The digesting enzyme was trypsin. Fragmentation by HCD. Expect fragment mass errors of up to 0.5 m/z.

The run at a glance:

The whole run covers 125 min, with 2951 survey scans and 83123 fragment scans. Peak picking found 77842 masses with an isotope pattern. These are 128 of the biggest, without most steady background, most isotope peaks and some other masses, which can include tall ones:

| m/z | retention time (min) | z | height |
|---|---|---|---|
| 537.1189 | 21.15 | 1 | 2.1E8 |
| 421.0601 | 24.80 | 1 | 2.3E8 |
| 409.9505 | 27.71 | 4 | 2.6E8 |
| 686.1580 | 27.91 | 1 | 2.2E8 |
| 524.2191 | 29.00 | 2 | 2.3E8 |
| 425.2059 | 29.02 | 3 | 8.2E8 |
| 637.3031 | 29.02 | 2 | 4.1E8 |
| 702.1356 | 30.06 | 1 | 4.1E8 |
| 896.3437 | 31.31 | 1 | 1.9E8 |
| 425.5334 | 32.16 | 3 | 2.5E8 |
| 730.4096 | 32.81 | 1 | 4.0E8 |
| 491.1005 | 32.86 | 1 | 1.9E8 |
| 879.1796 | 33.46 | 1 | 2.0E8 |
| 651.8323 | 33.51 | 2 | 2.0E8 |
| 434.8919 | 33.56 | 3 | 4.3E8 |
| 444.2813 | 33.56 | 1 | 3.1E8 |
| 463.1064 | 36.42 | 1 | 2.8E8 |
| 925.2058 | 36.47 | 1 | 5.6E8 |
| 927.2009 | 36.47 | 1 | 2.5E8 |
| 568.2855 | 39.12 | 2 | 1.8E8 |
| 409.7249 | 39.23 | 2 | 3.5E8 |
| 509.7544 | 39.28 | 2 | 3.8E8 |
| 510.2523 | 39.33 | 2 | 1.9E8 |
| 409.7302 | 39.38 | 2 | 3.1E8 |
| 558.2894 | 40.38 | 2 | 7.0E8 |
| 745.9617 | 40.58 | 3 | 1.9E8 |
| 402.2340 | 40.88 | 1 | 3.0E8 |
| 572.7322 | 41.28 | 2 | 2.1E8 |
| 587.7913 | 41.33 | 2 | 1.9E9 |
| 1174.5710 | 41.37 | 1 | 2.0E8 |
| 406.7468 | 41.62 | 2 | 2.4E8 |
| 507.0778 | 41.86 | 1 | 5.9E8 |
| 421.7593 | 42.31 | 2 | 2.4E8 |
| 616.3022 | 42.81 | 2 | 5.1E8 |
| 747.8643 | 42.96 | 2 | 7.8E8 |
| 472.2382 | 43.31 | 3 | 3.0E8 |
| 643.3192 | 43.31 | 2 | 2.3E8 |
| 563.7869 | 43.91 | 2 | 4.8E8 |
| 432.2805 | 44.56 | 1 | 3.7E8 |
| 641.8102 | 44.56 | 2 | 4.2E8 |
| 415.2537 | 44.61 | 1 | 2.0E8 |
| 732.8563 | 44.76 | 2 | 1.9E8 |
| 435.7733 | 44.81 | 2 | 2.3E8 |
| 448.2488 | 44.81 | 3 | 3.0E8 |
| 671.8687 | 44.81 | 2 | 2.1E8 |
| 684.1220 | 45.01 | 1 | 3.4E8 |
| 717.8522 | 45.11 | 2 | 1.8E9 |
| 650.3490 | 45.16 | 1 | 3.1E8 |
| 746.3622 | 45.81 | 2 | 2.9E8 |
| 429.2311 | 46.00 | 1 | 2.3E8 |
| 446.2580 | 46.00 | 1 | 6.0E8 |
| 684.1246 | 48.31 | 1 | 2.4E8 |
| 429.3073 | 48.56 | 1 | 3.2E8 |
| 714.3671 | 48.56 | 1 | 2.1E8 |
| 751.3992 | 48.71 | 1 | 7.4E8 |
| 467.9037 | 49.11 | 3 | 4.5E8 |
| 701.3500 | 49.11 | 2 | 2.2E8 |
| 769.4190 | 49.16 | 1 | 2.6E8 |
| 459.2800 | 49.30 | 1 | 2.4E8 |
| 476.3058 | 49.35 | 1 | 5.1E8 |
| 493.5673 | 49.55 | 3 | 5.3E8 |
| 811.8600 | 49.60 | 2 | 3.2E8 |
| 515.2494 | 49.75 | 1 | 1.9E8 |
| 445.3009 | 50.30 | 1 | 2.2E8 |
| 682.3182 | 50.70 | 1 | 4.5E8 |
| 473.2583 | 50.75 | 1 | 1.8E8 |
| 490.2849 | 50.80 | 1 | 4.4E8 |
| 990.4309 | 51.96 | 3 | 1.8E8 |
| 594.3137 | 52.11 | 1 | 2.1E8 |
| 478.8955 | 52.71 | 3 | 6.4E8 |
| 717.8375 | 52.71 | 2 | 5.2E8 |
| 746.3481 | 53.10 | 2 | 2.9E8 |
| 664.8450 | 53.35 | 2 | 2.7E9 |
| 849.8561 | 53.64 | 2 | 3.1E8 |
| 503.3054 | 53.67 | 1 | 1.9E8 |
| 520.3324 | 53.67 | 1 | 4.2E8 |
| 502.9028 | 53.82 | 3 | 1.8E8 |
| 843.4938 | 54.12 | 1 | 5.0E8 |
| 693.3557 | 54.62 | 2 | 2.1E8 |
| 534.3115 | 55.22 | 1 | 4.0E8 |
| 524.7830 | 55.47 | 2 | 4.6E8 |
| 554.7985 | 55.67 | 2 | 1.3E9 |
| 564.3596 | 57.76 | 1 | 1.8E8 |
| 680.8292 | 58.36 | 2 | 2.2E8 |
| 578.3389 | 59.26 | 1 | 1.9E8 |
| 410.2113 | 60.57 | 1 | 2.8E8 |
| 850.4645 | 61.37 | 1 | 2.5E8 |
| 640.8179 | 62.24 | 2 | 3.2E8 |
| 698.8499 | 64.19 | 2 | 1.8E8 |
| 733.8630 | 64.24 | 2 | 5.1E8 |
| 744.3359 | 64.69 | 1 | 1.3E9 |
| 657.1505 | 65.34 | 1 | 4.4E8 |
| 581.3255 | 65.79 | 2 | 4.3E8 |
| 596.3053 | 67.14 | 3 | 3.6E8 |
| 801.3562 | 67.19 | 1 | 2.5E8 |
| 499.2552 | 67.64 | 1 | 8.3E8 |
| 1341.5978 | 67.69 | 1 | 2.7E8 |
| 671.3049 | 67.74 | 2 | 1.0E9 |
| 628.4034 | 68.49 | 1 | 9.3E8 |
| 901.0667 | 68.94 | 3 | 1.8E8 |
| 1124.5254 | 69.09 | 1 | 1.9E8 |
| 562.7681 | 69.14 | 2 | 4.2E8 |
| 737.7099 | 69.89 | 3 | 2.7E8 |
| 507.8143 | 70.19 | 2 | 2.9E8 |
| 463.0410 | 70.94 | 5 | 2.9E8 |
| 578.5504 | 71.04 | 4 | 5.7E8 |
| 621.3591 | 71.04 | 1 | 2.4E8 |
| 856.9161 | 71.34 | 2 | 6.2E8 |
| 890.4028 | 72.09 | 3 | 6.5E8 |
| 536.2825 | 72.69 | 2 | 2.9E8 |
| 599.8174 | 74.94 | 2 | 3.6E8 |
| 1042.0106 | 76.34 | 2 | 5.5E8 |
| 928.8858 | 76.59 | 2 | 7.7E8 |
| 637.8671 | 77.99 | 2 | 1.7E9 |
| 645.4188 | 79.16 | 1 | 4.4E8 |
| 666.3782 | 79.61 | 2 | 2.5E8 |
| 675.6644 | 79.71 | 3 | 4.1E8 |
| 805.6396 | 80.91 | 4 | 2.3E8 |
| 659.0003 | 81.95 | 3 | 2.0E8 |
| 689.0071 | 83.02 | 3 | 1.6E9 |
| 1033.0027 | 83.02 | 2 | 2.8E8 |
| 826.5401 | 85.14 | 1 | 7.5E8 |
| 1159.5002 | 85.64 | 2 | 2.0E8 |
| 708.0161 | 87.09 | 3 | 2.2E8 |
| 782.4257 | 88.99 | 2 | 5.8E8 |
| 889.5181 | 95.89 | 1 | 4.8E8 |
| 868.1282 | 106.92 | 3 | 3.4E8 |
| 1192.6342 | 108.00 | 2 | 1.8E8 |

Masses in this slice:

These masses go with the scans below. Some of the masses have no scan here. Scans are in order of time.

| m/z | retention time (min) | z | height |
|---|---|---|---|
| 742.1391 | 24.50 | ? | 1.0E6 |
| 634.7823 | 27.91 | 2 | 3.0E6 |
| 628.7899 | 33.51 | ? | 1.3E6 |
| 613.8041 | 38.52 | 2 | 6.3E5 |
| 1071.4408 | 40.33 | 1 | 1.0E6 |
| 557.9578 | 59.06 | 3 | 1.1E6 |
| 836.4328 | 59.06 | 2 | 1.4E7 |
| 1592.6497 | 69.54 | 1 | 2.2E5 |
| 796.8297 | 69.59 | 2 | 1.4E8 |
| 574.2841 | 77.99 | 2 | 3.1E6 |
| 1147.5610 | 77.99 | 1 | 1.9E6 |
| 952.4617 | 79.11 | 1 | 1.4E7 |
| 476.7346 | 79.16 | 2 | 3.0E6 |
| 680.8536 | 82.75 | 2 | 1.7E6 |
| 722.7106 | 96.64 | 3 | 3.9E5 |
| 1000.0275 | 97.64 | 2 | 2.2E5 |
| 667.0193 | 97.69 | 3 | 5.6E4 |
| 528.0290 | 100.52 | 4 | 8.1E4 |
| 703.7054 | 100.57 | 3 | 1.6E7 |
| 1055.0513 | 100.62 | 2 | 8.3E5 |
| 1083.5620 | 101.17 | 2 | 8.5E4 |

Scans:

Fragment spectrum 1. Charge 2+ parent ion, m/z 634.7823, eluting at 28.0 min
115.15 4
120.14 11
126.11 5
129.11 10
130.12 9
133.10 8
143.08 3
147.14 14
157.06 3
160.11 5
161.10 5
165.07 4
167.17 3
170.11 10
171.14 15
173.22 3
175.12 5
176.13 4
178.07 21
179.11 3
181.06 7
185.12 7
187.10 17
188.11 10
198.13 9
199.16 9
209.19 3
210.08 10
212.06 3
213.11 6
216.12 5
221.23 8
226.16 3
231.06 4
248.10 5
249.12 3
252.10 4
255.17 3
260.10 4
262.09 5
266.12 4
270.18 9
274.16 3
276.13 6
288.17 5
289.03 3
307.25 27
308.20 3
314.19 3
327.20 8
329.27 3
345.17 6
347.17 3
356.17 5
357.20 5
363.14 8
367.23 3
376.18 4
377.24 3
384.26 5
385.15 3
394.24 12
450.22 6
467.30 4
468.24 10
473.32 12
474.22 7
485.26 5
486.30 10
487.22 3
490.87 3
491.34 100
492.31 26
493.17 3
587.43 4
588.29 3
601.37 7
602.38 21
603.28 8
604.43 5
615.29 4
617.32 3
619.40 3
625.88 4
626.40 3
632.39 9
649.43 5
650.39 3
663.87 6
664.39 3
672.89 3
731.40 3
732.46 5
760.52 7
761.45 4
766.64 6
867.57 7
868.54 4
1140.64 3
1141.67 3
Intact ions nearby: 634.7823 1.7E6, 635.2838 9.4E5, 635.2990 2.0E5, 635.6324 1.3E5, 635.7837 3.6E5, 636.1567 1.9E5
Ion assignments: y1 +K 147.14, y2 +C(+57.02) 307.25, y3 +S 394.24, y4 +P 491.34, y5 +Q 619.40, y7 +TF 867.57, y10 +SGE 1140.64, b2 +QS 216.12, y1-H2O 129.11, y3-H2O 376.18, y4-H2O 473.32, y5-H2O 601.37, y5-NH3 602.38, b2-H2O 198.13, b3-H2O 255.17, b4-H2O 384.26, b5-H2O 485.26, b5-NH3 486.30, b6-H2O 632.39, imm F 120.14, b5-NH3 isotope 487.22, y4 isotope 492.31, y5-NH3 isotope 603.28, y7 isotope 868.54
Ranked matches:
#1 QSGETFQPSC(+57.02)K (99%)

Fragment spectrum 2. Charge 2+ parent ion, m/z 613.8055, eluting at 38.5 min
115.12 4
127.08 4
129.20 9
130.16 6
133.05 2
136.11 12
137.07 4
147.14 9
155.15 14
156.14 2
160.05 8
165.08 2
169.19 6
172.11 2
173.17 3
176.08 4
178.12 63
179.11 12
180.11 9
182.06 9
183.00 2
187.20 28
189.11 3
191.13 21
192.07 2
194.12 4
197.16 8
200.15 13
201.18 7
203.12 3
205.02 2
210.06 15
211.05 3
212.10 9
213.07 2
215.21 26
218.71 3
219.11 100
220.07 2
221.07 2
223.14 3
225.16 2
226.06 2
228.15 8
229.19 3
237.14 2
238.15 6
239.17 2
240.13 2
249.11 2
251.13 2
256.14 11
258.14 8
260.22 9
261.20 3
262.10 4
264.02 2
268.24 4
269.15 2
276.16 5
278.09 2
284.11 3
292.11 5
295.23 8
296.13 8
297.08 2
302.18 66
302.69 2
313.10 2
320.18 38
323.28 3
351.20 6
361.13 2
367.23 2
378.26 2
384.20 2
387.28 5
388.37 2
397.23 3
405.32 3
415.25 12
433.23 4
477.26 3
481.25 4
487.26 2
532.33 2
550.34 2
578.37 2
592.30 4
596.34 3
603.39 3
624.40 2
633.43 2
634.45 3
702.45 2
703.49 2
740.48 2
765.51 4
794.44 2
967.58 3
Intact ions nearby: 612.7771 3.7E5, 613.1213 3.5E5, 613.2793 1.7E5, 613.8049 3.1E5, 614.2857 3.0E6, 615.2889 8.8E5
Ion assignments: none
Ranked matches: no peptide assigned

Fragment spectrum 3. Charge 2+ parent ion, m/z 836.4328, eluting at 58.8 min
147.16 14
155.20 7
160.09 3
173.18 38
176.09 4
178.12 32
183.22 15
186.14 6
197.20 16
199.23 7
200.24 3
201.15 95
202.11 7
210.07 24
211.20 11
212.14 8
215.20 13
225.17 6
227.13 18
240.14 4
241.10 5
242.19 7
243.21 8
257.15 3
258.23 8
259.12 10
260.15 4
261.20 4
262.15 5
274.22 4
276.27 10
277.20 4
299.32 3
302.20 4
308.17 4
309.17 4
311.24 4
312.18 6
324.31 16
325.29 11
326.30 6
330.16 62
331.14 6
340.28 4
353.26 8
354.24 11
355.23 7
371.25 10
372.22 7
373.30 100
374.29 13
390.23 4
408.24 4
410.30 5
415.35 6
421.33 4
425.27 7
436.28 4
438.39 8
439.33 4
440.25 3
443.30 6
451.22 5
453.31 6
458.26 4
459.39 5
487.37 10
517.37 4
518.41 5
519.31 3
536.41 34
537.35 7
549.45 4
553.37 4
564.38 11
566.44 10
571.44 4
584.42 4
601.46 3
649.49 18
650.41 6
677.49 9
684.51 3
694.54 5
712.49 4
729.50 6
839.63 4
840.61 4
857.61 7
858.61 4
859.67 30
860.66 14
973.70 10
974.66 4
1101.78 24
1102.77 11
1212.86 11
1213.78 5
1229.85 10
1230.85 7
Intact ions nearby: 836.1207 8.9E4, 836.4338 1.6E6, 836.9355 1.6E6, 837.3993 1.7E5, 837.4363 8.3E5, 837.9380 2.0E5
Ion assignments: y1 +K 147.16, y2 +E 276.27, y3 +P 373.30, y4 +Y 536.41, y5 +L 649.49, y7 +PI 859.67, y8 +N 973.70, y8++ 487.37, y10 +GA 1101.78, y11 +Q 1229.85, b2 +AE 201.15, b3 +E 330.16, b4 +I 443.30, b5 +Q 571.44, y2-H2O 258.23, y2-NH3 259.12, y4-H2O 518.41, b2-H2O 183.22, b3-H2O 312.18, b4-H2O 425.27, b5-H2O 553.37, a2 173.18, a3 302.20, a4 415.35, y3 isotope 374.29, y4 isotope 537.35, y5 isotope 650.41, y7 isotope 860.66, y8 isotope 974.66, y10 isotope 1102.77, y11 isotope 1230.85
Ranked matches:
#1 AEEIQGANPILYPEK (99%)

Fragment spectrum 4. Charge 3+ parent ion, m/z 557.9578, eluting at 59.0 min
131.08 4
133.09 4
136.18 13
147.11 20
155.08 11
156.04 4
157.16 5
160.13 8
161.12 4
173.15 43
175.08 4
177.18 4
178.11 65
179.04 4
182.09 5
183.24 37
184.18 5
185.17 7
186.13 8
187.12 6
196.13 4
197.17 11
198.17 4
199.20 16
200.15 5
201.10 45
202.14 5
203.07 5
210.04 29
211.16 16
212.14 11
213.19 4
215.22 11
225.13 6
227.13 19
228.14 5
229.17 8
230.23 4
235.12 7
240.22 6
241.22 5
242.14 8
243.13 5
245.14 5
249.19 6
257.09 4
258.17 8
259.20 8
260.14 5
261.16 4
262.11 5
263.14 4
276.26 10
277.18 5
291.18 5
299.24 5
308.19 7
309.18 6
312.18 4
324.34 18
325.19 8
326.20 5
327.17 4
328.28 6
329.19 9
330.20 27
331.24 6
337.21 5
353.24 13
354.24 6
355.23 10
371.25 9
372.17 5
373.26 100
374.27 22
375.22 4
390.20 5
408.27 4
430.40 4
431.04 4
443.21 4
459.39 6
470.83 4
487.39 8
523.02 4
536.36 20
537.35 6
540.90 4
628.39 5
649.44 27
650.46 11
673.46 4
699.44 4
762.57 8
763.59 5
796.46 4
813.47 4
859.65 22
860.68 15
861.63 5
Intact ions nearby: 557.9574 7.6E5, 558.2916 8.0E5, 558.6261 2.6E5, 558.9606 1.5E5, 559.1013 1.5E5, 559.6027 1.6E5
The same neutral mass as scan 3, at another charge and at about the same time. The peaks in common include that scan's b3, b4, y1, y2, y3, y4, y5 and y7.
Ion assignments: y1 +K 147.11, y2 +E 276.26, y3 +P 373.26, y4 +Y 536.36, y5 +L 649.44, y6 +I 762.57, y7 +P 859.65, b2 +AE 201.10, b3 +E 330.20, b4 +I 443.21, b6 +QG 628.39, b7 +A 699.44, b8 +N 813.47, y2-H2O 258.17, y3-H2O 355.23, b3-H2O 312.18, a2 173.15, imm Y 136.18, y3 isotope 374.27, y4 isotope 537.35, y7 isotope 860.68
Ranked matches:
#1 AEEIQGANPILYPEK (99%)

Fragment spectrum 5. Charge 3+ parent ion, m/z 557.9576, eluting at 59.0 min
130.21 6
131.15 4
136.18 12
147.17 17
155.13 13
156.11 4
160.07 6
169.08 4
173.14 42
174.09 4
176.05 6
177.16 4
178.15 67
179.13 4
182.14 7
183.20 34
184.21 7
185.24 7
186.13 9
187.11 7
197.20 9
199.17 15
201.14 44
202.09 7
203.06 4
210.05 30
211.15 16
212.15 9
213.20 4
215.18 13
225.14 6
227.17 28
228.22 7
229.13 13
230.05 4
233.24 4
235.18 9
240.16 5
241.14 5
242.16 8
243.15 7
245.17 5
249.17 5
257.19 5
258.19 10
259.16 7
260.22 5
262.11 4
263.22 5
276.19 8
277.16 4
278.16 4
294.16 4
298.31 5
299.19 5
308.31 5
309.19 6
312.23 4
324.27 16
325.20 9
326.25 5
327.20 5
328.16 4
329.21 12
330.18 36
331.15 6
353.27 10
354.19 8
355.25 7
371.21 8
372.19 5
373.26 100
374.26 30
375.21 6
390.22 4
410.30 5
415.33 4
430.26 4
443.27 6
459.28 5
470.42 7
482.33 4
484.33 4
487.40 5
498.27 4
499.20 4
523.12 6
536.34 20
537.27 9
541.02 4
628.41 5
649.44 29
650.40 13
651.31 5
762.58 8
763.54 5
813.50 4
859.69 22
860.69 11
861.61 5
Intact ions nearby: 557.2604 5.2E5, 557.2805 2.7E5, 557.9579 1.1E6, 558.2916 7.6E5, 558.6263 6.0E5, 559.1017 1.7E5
The same neutral mass as scan 3, at another charge and at about the same time. Shared peaks include that scan's b2, b3, b4, y1, y2, y3, y4 and y5.
Ion assignments: y1 +K 147.17, y2 +E 276.19, y3 +P 373.26, y4 +Y 536.34, y5 +L 649.44, y6 +I 762.58, y7++ +P 430.26, b2 +AE 201.14, b3 +E 330.18, b4 +I 443.27, b6 +QG 628.41, b8 +AN 813.50, y2-H2O 258.19, b2-H2O 183.20, a2 173.14, imm Y 136.18, y3 isotope 374.26, y4 isotope 537.27
Ranked matches:
#1 AEEIQGANPILYPEK (99%)

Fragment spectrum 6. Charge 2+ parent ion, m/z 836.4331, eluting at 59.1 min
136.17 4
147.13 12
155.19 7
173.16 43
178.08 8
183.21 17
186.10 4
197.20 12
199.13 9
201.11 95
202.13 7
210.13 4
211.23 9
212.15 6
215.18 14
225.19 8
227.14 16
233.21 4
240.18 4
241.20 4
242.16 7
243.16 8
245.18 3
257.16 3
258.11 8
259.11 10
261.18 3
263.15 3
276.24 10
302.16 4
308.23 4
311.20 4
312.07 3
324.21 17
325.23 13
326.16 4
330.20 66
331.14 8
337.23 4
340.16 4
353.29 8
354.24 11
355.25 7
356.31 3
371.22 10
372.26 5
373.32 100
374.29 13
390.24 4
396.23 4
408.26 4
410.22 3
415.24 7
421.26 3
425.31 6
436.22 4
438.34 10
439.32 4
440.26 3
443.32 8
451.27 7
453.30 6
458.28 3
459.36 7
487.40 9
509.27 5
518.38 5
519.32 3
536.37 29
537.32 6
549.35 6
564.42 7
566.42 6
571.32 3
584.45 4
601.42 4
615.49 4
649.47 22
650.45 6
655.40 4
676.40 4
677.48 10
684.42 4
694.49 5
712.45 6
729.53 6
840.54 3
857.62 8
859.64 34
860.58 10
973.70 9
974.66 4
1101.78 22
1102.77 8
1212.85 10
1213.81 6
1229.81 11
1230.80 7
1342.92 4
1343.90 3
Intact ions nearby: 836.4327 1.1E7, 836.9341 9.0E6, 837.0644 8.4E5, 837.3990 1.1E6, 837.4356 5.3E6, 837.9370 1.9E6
Same neutral mass as scan 4, at another charge and at about the same time. Shared peaks include scan 4's b3, b4, y1, y2, y3, y4, y5 and y7.
Ion assignments: y1 +K 147.13, y2 +E 276.24, y3 +P 373.32, y4 +Y 536.37, y5 +L 649.47, y7 +PI 859.64, y8 +N 973.70, y8++ 487.40, y10 +GA 1101.78, y11 +Q 1229.81, y11++ 615.49, y12 +I 1342.92, b2 +AE 201.11, b3 +E 330.20, b4 +I 443.32, b5 +Q 571.32, y4-H2O 518.38, b2-H2O 183.21, b4-H2O 425.31, a2 173.16, a3 302.16, a4 415.24, imm Y 136.17, y3 isotope 374.29, y4 isotope 537.32, y5 isotope 650.45, y7 isotope 860.58, y8 isotope 974.66, y10 isotope 1102.77, y11 isotope 1230.80, y12 isotope 1343.90
Ranked matches:
#1 AEEIQGANPILYPEK (99%)

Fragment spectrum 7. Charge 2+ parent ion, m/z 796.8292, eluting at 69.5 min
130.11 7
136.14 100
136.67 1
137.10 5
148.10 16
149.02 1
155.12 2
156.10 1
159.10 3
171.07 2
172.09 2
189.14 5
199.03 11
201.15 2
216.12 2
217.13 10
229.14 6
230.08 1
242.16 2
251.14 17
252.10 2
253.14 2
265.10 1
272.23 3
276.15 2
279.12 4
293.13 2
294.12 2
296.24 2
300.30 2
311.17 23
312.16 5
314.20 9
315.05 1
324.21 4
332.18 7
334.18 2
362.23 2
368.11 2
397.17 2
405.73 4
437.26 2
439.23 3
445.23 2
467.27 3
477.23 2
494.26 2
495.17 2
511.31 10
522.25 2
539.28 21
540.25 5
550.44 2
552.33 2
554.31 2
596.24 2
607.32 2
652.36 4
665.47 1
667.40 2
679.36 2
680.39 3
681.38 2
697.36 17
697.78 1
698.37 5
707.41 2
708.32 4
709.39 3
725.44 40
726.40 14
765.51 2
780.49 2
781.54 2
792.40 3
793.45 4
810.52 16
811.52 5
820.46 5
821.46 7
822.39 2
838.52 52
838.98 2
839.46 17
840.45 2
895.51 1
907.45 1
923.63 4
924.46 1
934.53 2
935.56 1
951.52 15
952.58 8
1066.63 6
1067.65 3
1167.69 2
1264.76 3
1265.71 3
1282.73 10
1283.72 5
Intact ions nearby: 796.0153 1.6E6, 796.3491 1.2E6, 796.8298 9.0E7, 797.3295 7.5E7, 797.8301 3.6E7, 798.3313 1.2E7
Ion assignments: y1 +E 148.10, y2 +Y 311.17, b2 +GN 172.09, b5 +DDH 539.28, b6 +W 725.44, b7 +I 838.52, b8 +I 951.52, b9 +D 1066.63, b11 +TD 1282.73, y1-H2O 130.11, b2-NH3 155.12, b6-H2O 707.41, b6-NH3 708.32, b7-H2O 820.46, b7-NH3 821.46, b11-H2O 1264.76, b11-NH3 1265.71, a5 511.31, a6 697.36, a7 810.52, imm Y 136.14, imm W 159.10, b5 isotope 540.25, b6 isotope 726.40, b7-NH3 isotope 822.39, b8 isotope 952.58, b9 isotope 1067.65, b11 isotope 1283.72
Ranked matches:
#1 GNDDHWIIDTDYE (99%)

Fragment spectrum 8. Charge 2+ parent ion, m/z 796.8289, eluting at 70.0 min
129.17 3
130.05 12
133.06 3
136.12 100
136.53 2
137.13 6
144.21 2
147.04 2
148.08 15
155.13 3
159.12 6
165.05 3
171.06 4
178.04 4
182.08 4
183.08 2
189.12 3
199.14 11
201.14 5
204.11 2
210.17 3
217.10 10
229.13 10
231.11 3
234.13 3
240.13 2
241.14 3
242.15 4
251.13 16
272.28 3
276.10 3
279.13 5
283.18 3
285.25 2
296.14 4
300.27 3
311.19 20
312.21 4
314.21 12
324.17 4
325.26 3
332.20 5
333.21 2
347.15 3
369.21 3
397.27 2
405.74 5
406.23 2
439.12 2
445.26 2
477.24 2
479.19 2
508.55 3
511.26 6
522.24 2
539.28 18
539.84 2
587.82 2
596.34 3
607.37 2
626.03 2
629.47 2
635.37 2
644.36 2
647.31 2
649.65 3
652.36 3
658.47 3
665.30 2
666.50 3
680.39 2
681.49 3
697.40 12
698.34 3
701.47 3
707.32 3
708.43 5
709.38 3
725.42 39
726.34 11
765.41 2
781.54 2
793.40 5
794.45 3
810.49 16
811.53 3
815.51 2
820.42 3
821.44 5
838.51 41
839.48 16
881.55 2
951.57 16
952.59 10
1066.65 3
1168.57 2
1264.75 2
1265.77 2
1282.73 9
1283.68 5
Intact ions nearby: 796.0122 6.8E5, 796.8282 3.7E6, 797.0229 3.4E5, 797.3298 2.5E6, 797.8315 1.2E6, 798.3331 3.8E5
Same precursor as scan 7 and at about the same time. The peaks in common include that scan's b5, b6, b7, b8, b9, b11, y1 and y2.
Ion assignments: y1 +E 148.08, y2 +Y 311.19, b5 539.28, b6 +W 725.42, b7 +I 838.51, b8 +I 951.57, b9 +D 1066.65, b11 +TD 1282.73, b2-NH3 155.13, b5-NH3 522.24, b6-H2O 707.32, b6-NH3 708.43, b7-H2O 820.42, b7-NH3 821.44, a2 144.21, a5 511.26, a6 697.40, a7 810.49, imm Y 136.12, imm W 159.12, b6 isotope 726.34, b7 isotope 839.48, b8 isotope 952.59, b11 isotope 1283.68
Ranked matches:
#1 GNDDHWIIDTDYE (99%)

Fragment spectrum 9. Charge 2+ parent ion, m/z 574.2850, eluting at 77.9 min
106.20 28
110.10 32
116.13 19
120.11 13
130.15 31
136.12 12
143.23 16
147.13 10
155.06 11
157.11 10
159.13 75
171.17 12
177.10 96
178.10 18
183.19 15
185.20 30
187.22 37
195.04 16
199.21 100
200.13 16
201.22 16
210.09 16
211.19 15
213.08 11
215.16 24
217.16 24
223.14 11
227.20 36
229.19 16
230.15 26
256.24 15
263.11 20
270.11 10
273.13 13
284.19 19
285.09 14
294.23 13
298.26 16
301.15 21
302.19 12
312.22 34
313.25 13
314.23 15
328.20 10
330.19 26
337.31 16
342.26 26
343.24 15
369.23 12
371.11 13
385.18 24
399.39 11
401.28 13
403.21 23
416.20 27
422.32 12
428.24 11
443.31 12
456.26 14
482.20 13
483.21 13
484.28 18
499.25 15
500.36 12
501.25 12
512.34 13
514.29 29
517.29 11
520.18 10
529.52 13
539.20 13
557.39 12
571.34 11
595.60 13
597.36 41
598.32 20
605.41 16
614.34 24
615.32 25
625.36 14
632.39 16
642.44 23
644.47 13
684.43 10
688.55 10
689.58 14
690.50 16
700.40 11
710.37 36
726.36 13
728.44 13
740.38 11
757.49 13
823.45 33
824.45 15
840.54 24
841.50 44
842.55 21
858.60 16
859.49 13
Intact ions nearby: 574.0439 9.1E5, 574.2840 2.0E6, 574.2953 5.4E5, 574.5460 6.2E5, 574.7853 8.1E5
Ion assignments: y1 +S 106.20, y2 +A 177.10, b2 +LL 227.20, b3 +D 342.26, b4 +N 456.26, b5 +W 642.44, b6 +D 757.49, b5-NH3 625.36, b6-NH3 740.38, a2 199.21, a3 314.23, a4 428.24, imm W 159.13
Ranked matches:
#1 LLDNWDTLAS (99%)

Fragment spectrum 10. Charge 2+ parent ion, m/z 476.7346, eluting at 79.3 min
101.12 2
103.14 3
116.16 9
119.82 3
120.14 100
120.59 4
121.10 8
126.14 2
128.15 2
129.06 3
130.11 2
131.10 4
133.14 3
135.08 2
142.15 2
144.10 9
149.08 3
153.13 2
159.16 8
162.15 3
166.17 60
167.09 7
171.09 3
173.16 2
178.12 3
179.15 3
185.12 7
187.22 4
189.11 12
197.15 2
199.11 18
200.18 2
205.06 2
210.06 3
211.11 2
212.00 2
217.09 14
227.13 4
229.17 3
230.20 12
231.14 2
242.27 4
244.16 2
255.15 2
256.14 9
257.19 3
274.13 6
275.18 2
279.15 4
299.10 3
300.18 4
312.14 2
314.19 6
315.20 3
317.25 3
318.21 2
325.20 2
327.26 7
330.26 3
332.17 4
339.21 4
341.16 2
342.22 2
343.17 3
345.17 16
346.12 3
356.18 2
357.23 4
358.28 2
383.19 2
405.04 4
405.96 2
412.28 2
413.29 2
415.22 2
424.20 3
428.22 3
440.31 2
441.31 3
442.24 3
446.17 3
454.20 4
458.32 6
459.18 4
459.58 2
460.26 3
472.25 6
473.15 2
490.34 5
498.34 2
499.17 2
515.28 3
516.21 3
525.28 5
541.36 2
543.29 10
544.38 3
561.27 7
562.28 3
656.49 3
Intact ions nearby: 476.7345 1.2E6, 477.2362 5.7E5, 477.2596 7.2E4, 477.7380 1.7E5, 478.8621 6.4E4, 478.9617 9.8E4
Ion assignments: y1 +F 166.17, y2 +L 279.15, b2 +DT 217.09, b3 +D 332.17, b5 +TG 490.34, b6 +A 561.27, b2-H2O 199.11, b3-H2O 314.19, b4-H2O 415.22, b5-H2O 472.25, b6-H2O 543.29, a2 189.11, imm F 120.14, b5-H2O isotope 473.15, b6-H2O isotope 544.38, b6 isotope 562.28
Ranked matches:
#1 DTDTGALLF (99%)

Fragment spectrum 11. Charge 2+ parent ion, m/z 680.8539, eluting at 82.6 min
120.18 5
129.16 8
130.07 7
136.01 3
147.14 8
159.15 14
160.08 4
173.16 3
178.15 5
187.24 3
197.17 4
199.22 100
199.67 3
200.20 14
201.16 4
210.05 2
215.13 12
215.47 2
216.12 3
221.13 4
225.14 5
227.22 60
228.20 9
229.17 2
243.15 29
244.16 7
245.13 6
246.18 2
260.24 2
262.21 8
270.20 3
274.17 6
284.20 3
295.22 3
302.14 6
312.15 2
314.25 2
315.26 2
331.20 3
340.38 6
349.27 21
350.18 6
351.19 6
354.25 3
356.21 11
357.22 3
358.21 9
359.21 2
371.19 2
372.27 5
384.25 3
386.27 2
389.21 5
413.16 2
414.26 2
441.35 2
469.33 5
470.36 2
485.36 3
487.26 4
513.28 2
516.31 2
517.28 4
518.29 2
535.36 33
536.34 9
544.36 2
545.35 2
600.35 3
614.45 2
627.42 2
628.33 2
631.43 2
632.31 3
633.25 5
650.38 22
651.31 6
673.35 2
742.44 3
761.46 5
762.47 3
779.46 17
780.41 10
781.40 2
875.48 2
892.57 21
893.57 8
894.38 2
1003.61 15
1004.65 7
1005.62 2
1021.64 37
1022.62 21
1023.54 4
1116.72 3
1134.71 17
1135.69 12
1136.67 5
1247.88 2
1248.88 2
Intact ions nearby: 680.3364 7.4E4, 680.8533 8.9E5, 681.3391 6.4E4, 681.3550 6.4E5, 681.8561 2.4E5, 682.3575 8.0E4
Ion assignments: y1 +K 147.14, y2 +D 262.21, y3 +S 349.27, y4 +W 535.36, y5 +D 650.38, y6 +E 779.46, y7 +L 892.57, y8 +E 1021.64, y9 +I 1134.71, b2 +LL 227.22, b3 +I 340.38, b4 +E 469.33, y1-H2O 129.16, y3-H2O 331.20, y4-H2O 517.28, y5-H2O 632.31, y6-H2O 761.46, y8-H2O 1003.61, a2 199.22, a4 441.35, imm W 159.15, y3 isotope 350.18, b4 isotope 470.36, y4 isotope 536.34, y5 isotope 651.31, y6 isotope 780.41, y7 isotope 893.57, y8-H2O isotope 1004.65, y8 isotope 1022.62, y9 isotope 1135.69
Ranked matches:
#1 LLIELEDWSDK (99%)

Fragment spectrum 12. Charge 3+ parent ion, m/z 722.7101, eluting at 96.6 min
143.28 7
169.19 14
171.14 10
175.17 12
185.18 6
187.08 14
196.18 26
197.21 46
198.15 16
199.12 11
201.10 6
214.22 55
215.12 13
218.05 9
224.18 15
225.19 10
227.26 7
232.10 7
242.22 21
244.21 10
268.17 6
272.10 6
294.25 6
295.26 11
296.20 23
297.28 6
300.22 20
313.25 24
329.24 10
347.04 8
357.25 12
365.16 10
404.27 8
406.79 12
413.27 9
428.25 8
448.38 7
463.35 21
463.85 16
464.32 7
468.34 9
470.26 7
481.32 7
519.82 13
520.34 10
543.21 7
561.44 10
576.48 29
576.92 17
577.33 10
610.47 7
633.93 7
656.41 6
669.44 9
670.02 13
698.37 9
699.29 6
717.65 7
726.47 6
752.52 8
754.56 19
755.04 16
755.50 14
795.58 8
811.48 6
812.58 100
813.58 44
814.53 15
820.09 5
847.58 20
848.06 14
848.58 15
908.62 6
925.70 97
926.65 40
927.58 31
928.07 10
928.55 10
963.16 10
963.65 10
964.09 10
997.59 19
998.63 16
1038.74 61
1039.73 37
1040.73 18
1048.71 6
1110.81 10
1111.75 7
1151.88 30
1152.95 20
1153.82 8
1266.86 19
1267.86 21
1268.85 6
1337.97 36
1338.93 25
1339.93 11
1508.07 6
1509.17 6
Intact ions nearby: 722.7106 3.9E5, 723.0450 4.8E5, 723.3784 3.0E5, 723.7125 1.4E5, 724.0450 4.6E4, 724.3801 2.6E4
Ion assignments: y1 +R 175.17, y3 +C(+57.02)I 448.38, y4 +L 561.44, y6 +GH(+57.02) 812.58, y7 +I 925.70, y8 +I 1038.74, y9 +L 1151.88, y9++ 576.48, y10 +D 1266.86, y10++ 633.93, y11 +A 1337.97, y13 +GL 1508.07, y13++ 754.56, y15++ +GE 847.58, y17++ +AC(+57.02) 963.16, b2 +QL 242.22, b3 +A 313.25, y6-NH3 795.58, y7-NH3 908.62, b3-H2O 295.26, b7-H2O 698.37, b8-H2O 811.48, b10-H2O 997.59, a2 214.22, y6 isotope 813.58, y7 isotope 926.65, y8 isotope 1039.73, y9 isotope 1152.95, y11 isotope 1338.93, y13 isotope 1509.17
Ranked matches:
#1 QLAC(+57.02)GEGLADLIIGH(+57.02)LC(+57.02)IR (90%)

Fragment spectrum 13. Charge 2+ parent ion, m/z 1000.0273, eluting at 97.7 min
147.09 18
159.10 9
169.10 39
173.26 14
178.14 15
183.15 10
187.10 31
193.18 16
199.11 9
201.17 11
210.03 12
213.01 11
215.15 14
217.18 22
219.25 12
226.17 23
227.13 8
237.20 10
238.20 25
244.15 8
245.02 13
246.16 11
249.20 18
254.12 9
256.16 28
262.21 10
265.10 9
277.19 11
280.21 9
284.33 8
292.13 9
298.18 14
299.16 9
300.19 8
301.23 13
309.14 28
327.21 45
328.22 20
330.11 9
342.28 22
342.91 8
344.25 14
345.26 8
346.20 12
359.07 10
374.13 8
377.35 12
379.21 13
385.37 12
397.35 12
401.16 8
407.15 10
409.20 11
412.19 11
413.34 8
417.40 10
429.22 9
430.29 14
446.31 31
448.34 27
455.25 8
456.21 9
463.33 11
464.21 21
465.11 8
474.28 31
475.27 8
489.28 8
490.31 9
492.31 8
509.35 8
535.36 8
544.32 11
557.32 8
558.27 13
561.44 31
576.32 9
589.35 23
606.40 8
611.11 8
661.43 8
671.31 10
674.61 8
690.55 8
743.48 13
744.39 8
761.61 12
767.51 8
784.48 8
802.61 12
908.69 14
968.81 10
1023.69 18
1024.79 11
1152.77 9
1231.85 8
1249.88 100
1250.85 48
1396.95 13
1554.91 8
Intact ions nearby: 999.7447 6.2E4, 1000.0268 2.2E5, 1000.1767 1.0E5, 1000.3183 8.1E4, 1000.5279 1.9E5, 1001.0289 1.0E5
Ion assignments: y1 +K 147.09, y4 +TTV 448.34, y5 +L 561.44, y6 +I 674.61, y7 +S 761.61, y8 +F 908.69, y9 +D 1023.69, y10 +E 1152.77, y11 +P 1249.88, y12 +F 1396.95, y14 +SA 1554.91, b2 +LY 277.19, b3 +P 374.13, y4-H2O 430.29, y5-NH3 544.32, y7-H2O 743.48, y11-H2O 1231.85, a2 249.20, a3 346.20, a4 417.40, y7-H2O isotope 744.39, y9 isotope 1024.79, y11 isotope 1250.85
Ranked matches:
#1 LYPASAFPEDFSILTTVK (99%)

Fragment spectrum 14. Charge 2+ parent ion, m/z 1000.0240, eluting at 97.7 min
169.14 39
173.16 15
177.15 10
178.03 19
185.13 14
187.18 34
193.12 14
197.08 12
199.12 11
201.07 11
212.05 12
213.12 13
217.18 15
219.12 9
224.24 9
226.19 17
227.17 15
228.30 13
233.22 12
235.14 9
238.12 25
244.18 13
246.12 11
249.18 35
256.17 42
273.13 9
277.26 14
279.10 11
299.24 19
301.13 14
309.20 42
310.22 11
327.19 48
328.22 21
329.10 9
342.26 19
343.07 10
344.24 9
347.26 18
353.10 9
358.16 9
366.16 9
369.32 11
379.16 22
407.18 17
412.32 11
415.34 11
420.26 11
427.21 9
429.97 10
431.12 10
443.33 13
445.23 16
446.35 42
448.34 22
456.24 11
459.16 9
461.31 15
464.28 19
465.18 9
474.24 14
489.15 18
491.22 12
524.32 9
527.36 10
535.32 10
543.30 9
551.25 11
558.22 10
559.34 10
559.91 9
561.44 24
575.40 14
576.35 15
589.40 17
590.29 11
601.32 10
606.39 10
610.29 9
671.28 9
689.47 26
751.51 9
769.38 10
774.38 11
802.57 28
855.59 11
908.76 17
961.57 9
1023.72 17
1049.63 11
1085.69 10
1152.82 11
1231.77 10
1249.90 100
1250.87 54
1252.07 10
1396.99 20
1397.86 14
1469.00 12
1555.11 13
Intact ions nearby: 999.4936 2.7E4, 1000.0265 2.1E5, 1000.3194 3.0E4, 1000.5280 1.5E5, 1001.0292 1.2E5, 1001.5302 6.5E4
The same precursor as scan 13 and at about the same time. Shared peaks include scan 13's b2, y4, y5, y9, y10 and y11.
Ion assignments: y2 +VK 246.12, y3 +T 347.26, y4 +T 448.34, y5 +L 561.44, y9 1023.72, y10 +E 1152.82, y11 +P 1249.90, b2 +LY 277.26, b4 +PA 445.23, b4-H2O 427.21, a2 249.18, a6 575.40, y11 isotope 1250.87
Ranked matches:
#1 LYPASAFPEDFSILTTVK (99%)

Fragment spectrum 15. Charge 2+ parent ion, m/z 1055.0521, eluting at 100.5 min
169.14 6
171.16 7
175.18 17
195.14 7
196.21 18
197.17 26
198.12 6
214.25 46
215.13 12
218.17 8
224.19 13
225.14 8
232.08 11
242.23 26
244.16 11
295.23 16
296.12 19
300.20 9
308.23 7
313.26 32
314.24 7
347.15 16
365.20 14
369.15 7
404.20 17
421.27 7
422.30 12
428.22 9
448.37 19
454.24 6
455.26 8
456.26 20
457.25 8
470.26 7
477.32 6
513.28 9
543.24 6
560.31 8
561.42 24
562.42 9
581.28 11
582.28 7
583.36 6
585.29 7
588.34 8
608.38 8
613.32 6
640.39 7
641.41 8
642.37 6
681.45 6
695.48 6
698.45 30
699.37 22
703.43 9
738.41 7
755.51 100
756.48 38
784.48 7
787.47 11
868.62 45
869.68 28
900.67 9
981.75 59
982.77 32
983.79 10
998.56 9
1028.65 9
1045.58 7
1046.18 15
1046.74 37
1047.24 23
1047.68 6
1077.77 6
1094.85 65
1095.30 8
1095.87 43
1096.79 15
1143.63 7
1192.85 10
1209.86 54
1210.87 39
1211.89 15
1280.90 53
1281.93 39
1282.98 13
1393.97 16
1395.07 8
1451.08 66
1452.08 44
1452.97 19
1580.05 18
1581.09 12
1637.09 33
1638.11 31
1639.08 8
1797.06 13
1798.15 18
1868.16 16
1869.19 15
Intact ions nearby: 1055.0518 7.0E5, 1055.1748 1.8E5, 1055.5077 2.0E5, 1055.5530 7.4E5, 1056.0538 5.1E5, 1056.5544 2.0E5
Relative to scan 12, this peptide measures about 57.02 Da lighter. Shared peaks include scan 12's b2, b3, y1, y3 and y4. Shifted by that mass: scan 12's y6 to 755.51, y7 to 868.62, y8 to 981.75, y9 to 1094.85, y10 to 1209.86.
Ion assignments: y1 +R 175.18, y3 +C(+57.02)I 448.37, y4 +L 561.42, y5 +H 698.45, y6 +G 755.51, y7 +I 868.62, y8 +I 981.75, y9 +L 1094.85, y10 +D 1209.86, y11 +A 1280.90, y12 +L 1393.97, y13 +G 1451.08, y14 +E 1580.05, y15 +G 1637.09, y16 +C(+57.02) 1797.06, y17 +A 1868.16, b2 +QL 242.23, b3 +A 313.26, b9 900.67, y5-NH3 681.45, y6-NH3 738.41, y9-NH3 1077.77, y10-NH3 1192.85, b2-H2O 224.19, b3-H2O 295.23, b3-NH3 296.12, b4-H2O 455.26, b4-NH3 456.26, b5-NH3 513.28, b6-H2O 641.41, b10-NH3 998.56, a2 214.25, prec-H2O++ 1046.18, b4-NH3 isotope 457.25, y4 isotope 562.42, y6 isotope 756.48, y7 isotope 869.68, y8 isotope 982.77, y10 isotope 1210.87, y11 isotope 1281.93, y12 isotope 1395.07, y13 isotope 1452.08, y14 isotope 1581.09, y15 isotope 1638.11, y17 isotope 1869.19
Ranked matches:
#1 QLAC(+57.02)GEGLADLIIGHLC(+57.02)IR (99%)

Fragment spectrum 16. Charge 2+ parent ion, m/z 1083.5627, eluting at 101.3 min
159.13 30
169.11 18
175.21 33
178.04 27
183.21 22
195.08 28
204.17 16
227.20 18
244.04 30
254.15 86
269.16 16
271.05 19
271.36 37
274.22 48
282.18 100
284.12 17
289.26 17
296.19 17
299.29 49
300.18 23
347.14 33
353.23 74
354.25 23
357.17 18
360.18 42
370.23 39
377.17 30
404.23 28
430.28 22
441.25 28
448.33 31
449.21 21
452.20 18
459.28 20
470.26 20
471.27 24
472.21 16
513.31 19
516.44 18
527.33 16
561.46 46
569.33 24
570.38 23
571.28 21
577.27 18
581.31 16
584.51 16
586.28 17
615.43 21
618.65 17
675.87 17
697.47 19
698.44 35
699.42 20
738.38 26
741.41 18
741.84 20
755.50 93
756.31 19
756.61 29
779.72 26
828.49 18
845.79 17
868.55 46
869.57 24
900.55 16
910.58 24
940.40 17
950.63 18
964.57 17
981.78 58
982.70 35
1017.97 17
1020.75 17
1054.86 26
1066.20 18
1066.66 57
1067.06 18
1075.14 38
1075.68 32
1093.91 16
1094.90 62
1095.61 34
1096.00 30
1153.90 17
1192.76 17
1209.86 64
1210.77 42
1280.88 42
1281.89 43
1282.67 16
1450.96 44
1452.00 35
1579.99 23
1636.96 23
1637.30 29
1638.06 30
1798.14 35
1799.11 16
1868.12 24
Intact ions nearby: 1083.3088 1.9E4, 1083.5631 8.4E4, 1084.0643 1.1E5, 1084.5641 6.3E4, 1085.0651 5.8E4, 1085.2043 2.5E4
Ion assignments: none
Ranked matches: no reliable match

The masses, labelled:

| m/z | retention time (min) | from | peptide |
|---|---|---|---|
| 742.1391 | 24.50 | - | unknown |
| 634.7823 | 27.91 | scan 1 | QSGETFQPSC(+57.02)K |
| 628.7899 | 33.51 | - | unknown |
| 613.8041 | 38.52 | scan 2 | unknown |
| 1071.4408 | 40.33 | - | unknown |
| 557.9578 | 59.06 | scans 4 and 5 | AEEIQGANPILYPEK |
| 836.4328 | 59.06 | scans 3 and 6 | AEEIQGANPILYPEK |
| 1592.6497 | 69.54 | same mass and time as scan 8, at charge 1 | GNDDHWIIDTDYE |
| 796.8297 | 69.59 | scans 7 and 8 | GNDDHWIIDTDYE |
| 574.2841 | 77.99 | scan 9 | LLDNWDTLAS |
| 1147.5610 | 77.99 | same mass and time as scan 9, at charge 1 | LLDNWDTLAS |
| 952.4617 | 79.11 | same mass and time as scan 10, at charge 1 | DTDTGALLF |
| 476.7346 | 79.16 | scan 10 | DTDTGALLF |
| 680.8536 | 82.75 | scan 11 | LLIELEDWSDK |
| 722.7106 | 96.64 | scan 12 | QLAC(+57.02)GEGLADLIIGH(+57.02)LC(+57.02)IR |
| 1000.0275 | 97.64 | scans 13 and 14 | LYPASAFPEDFSILTTVK |
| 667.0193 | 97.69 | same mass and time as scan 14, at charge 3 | LYPASAFPEDFSILTTVK |
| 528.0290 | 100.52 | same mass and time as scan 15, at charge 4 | QLAC(+57.02)GEGLADLIIGHLC(+57.02)IR |
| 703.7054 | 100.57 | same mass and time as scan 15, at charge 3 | QLAC(+57.02)GEGLADLIIGHLC(+57.02)IR |
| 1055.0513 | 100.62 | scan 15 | QLAC(+57.02)GEGLADLIIGHLC(+57.02)IR |
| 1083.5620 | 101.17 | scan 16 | unknown |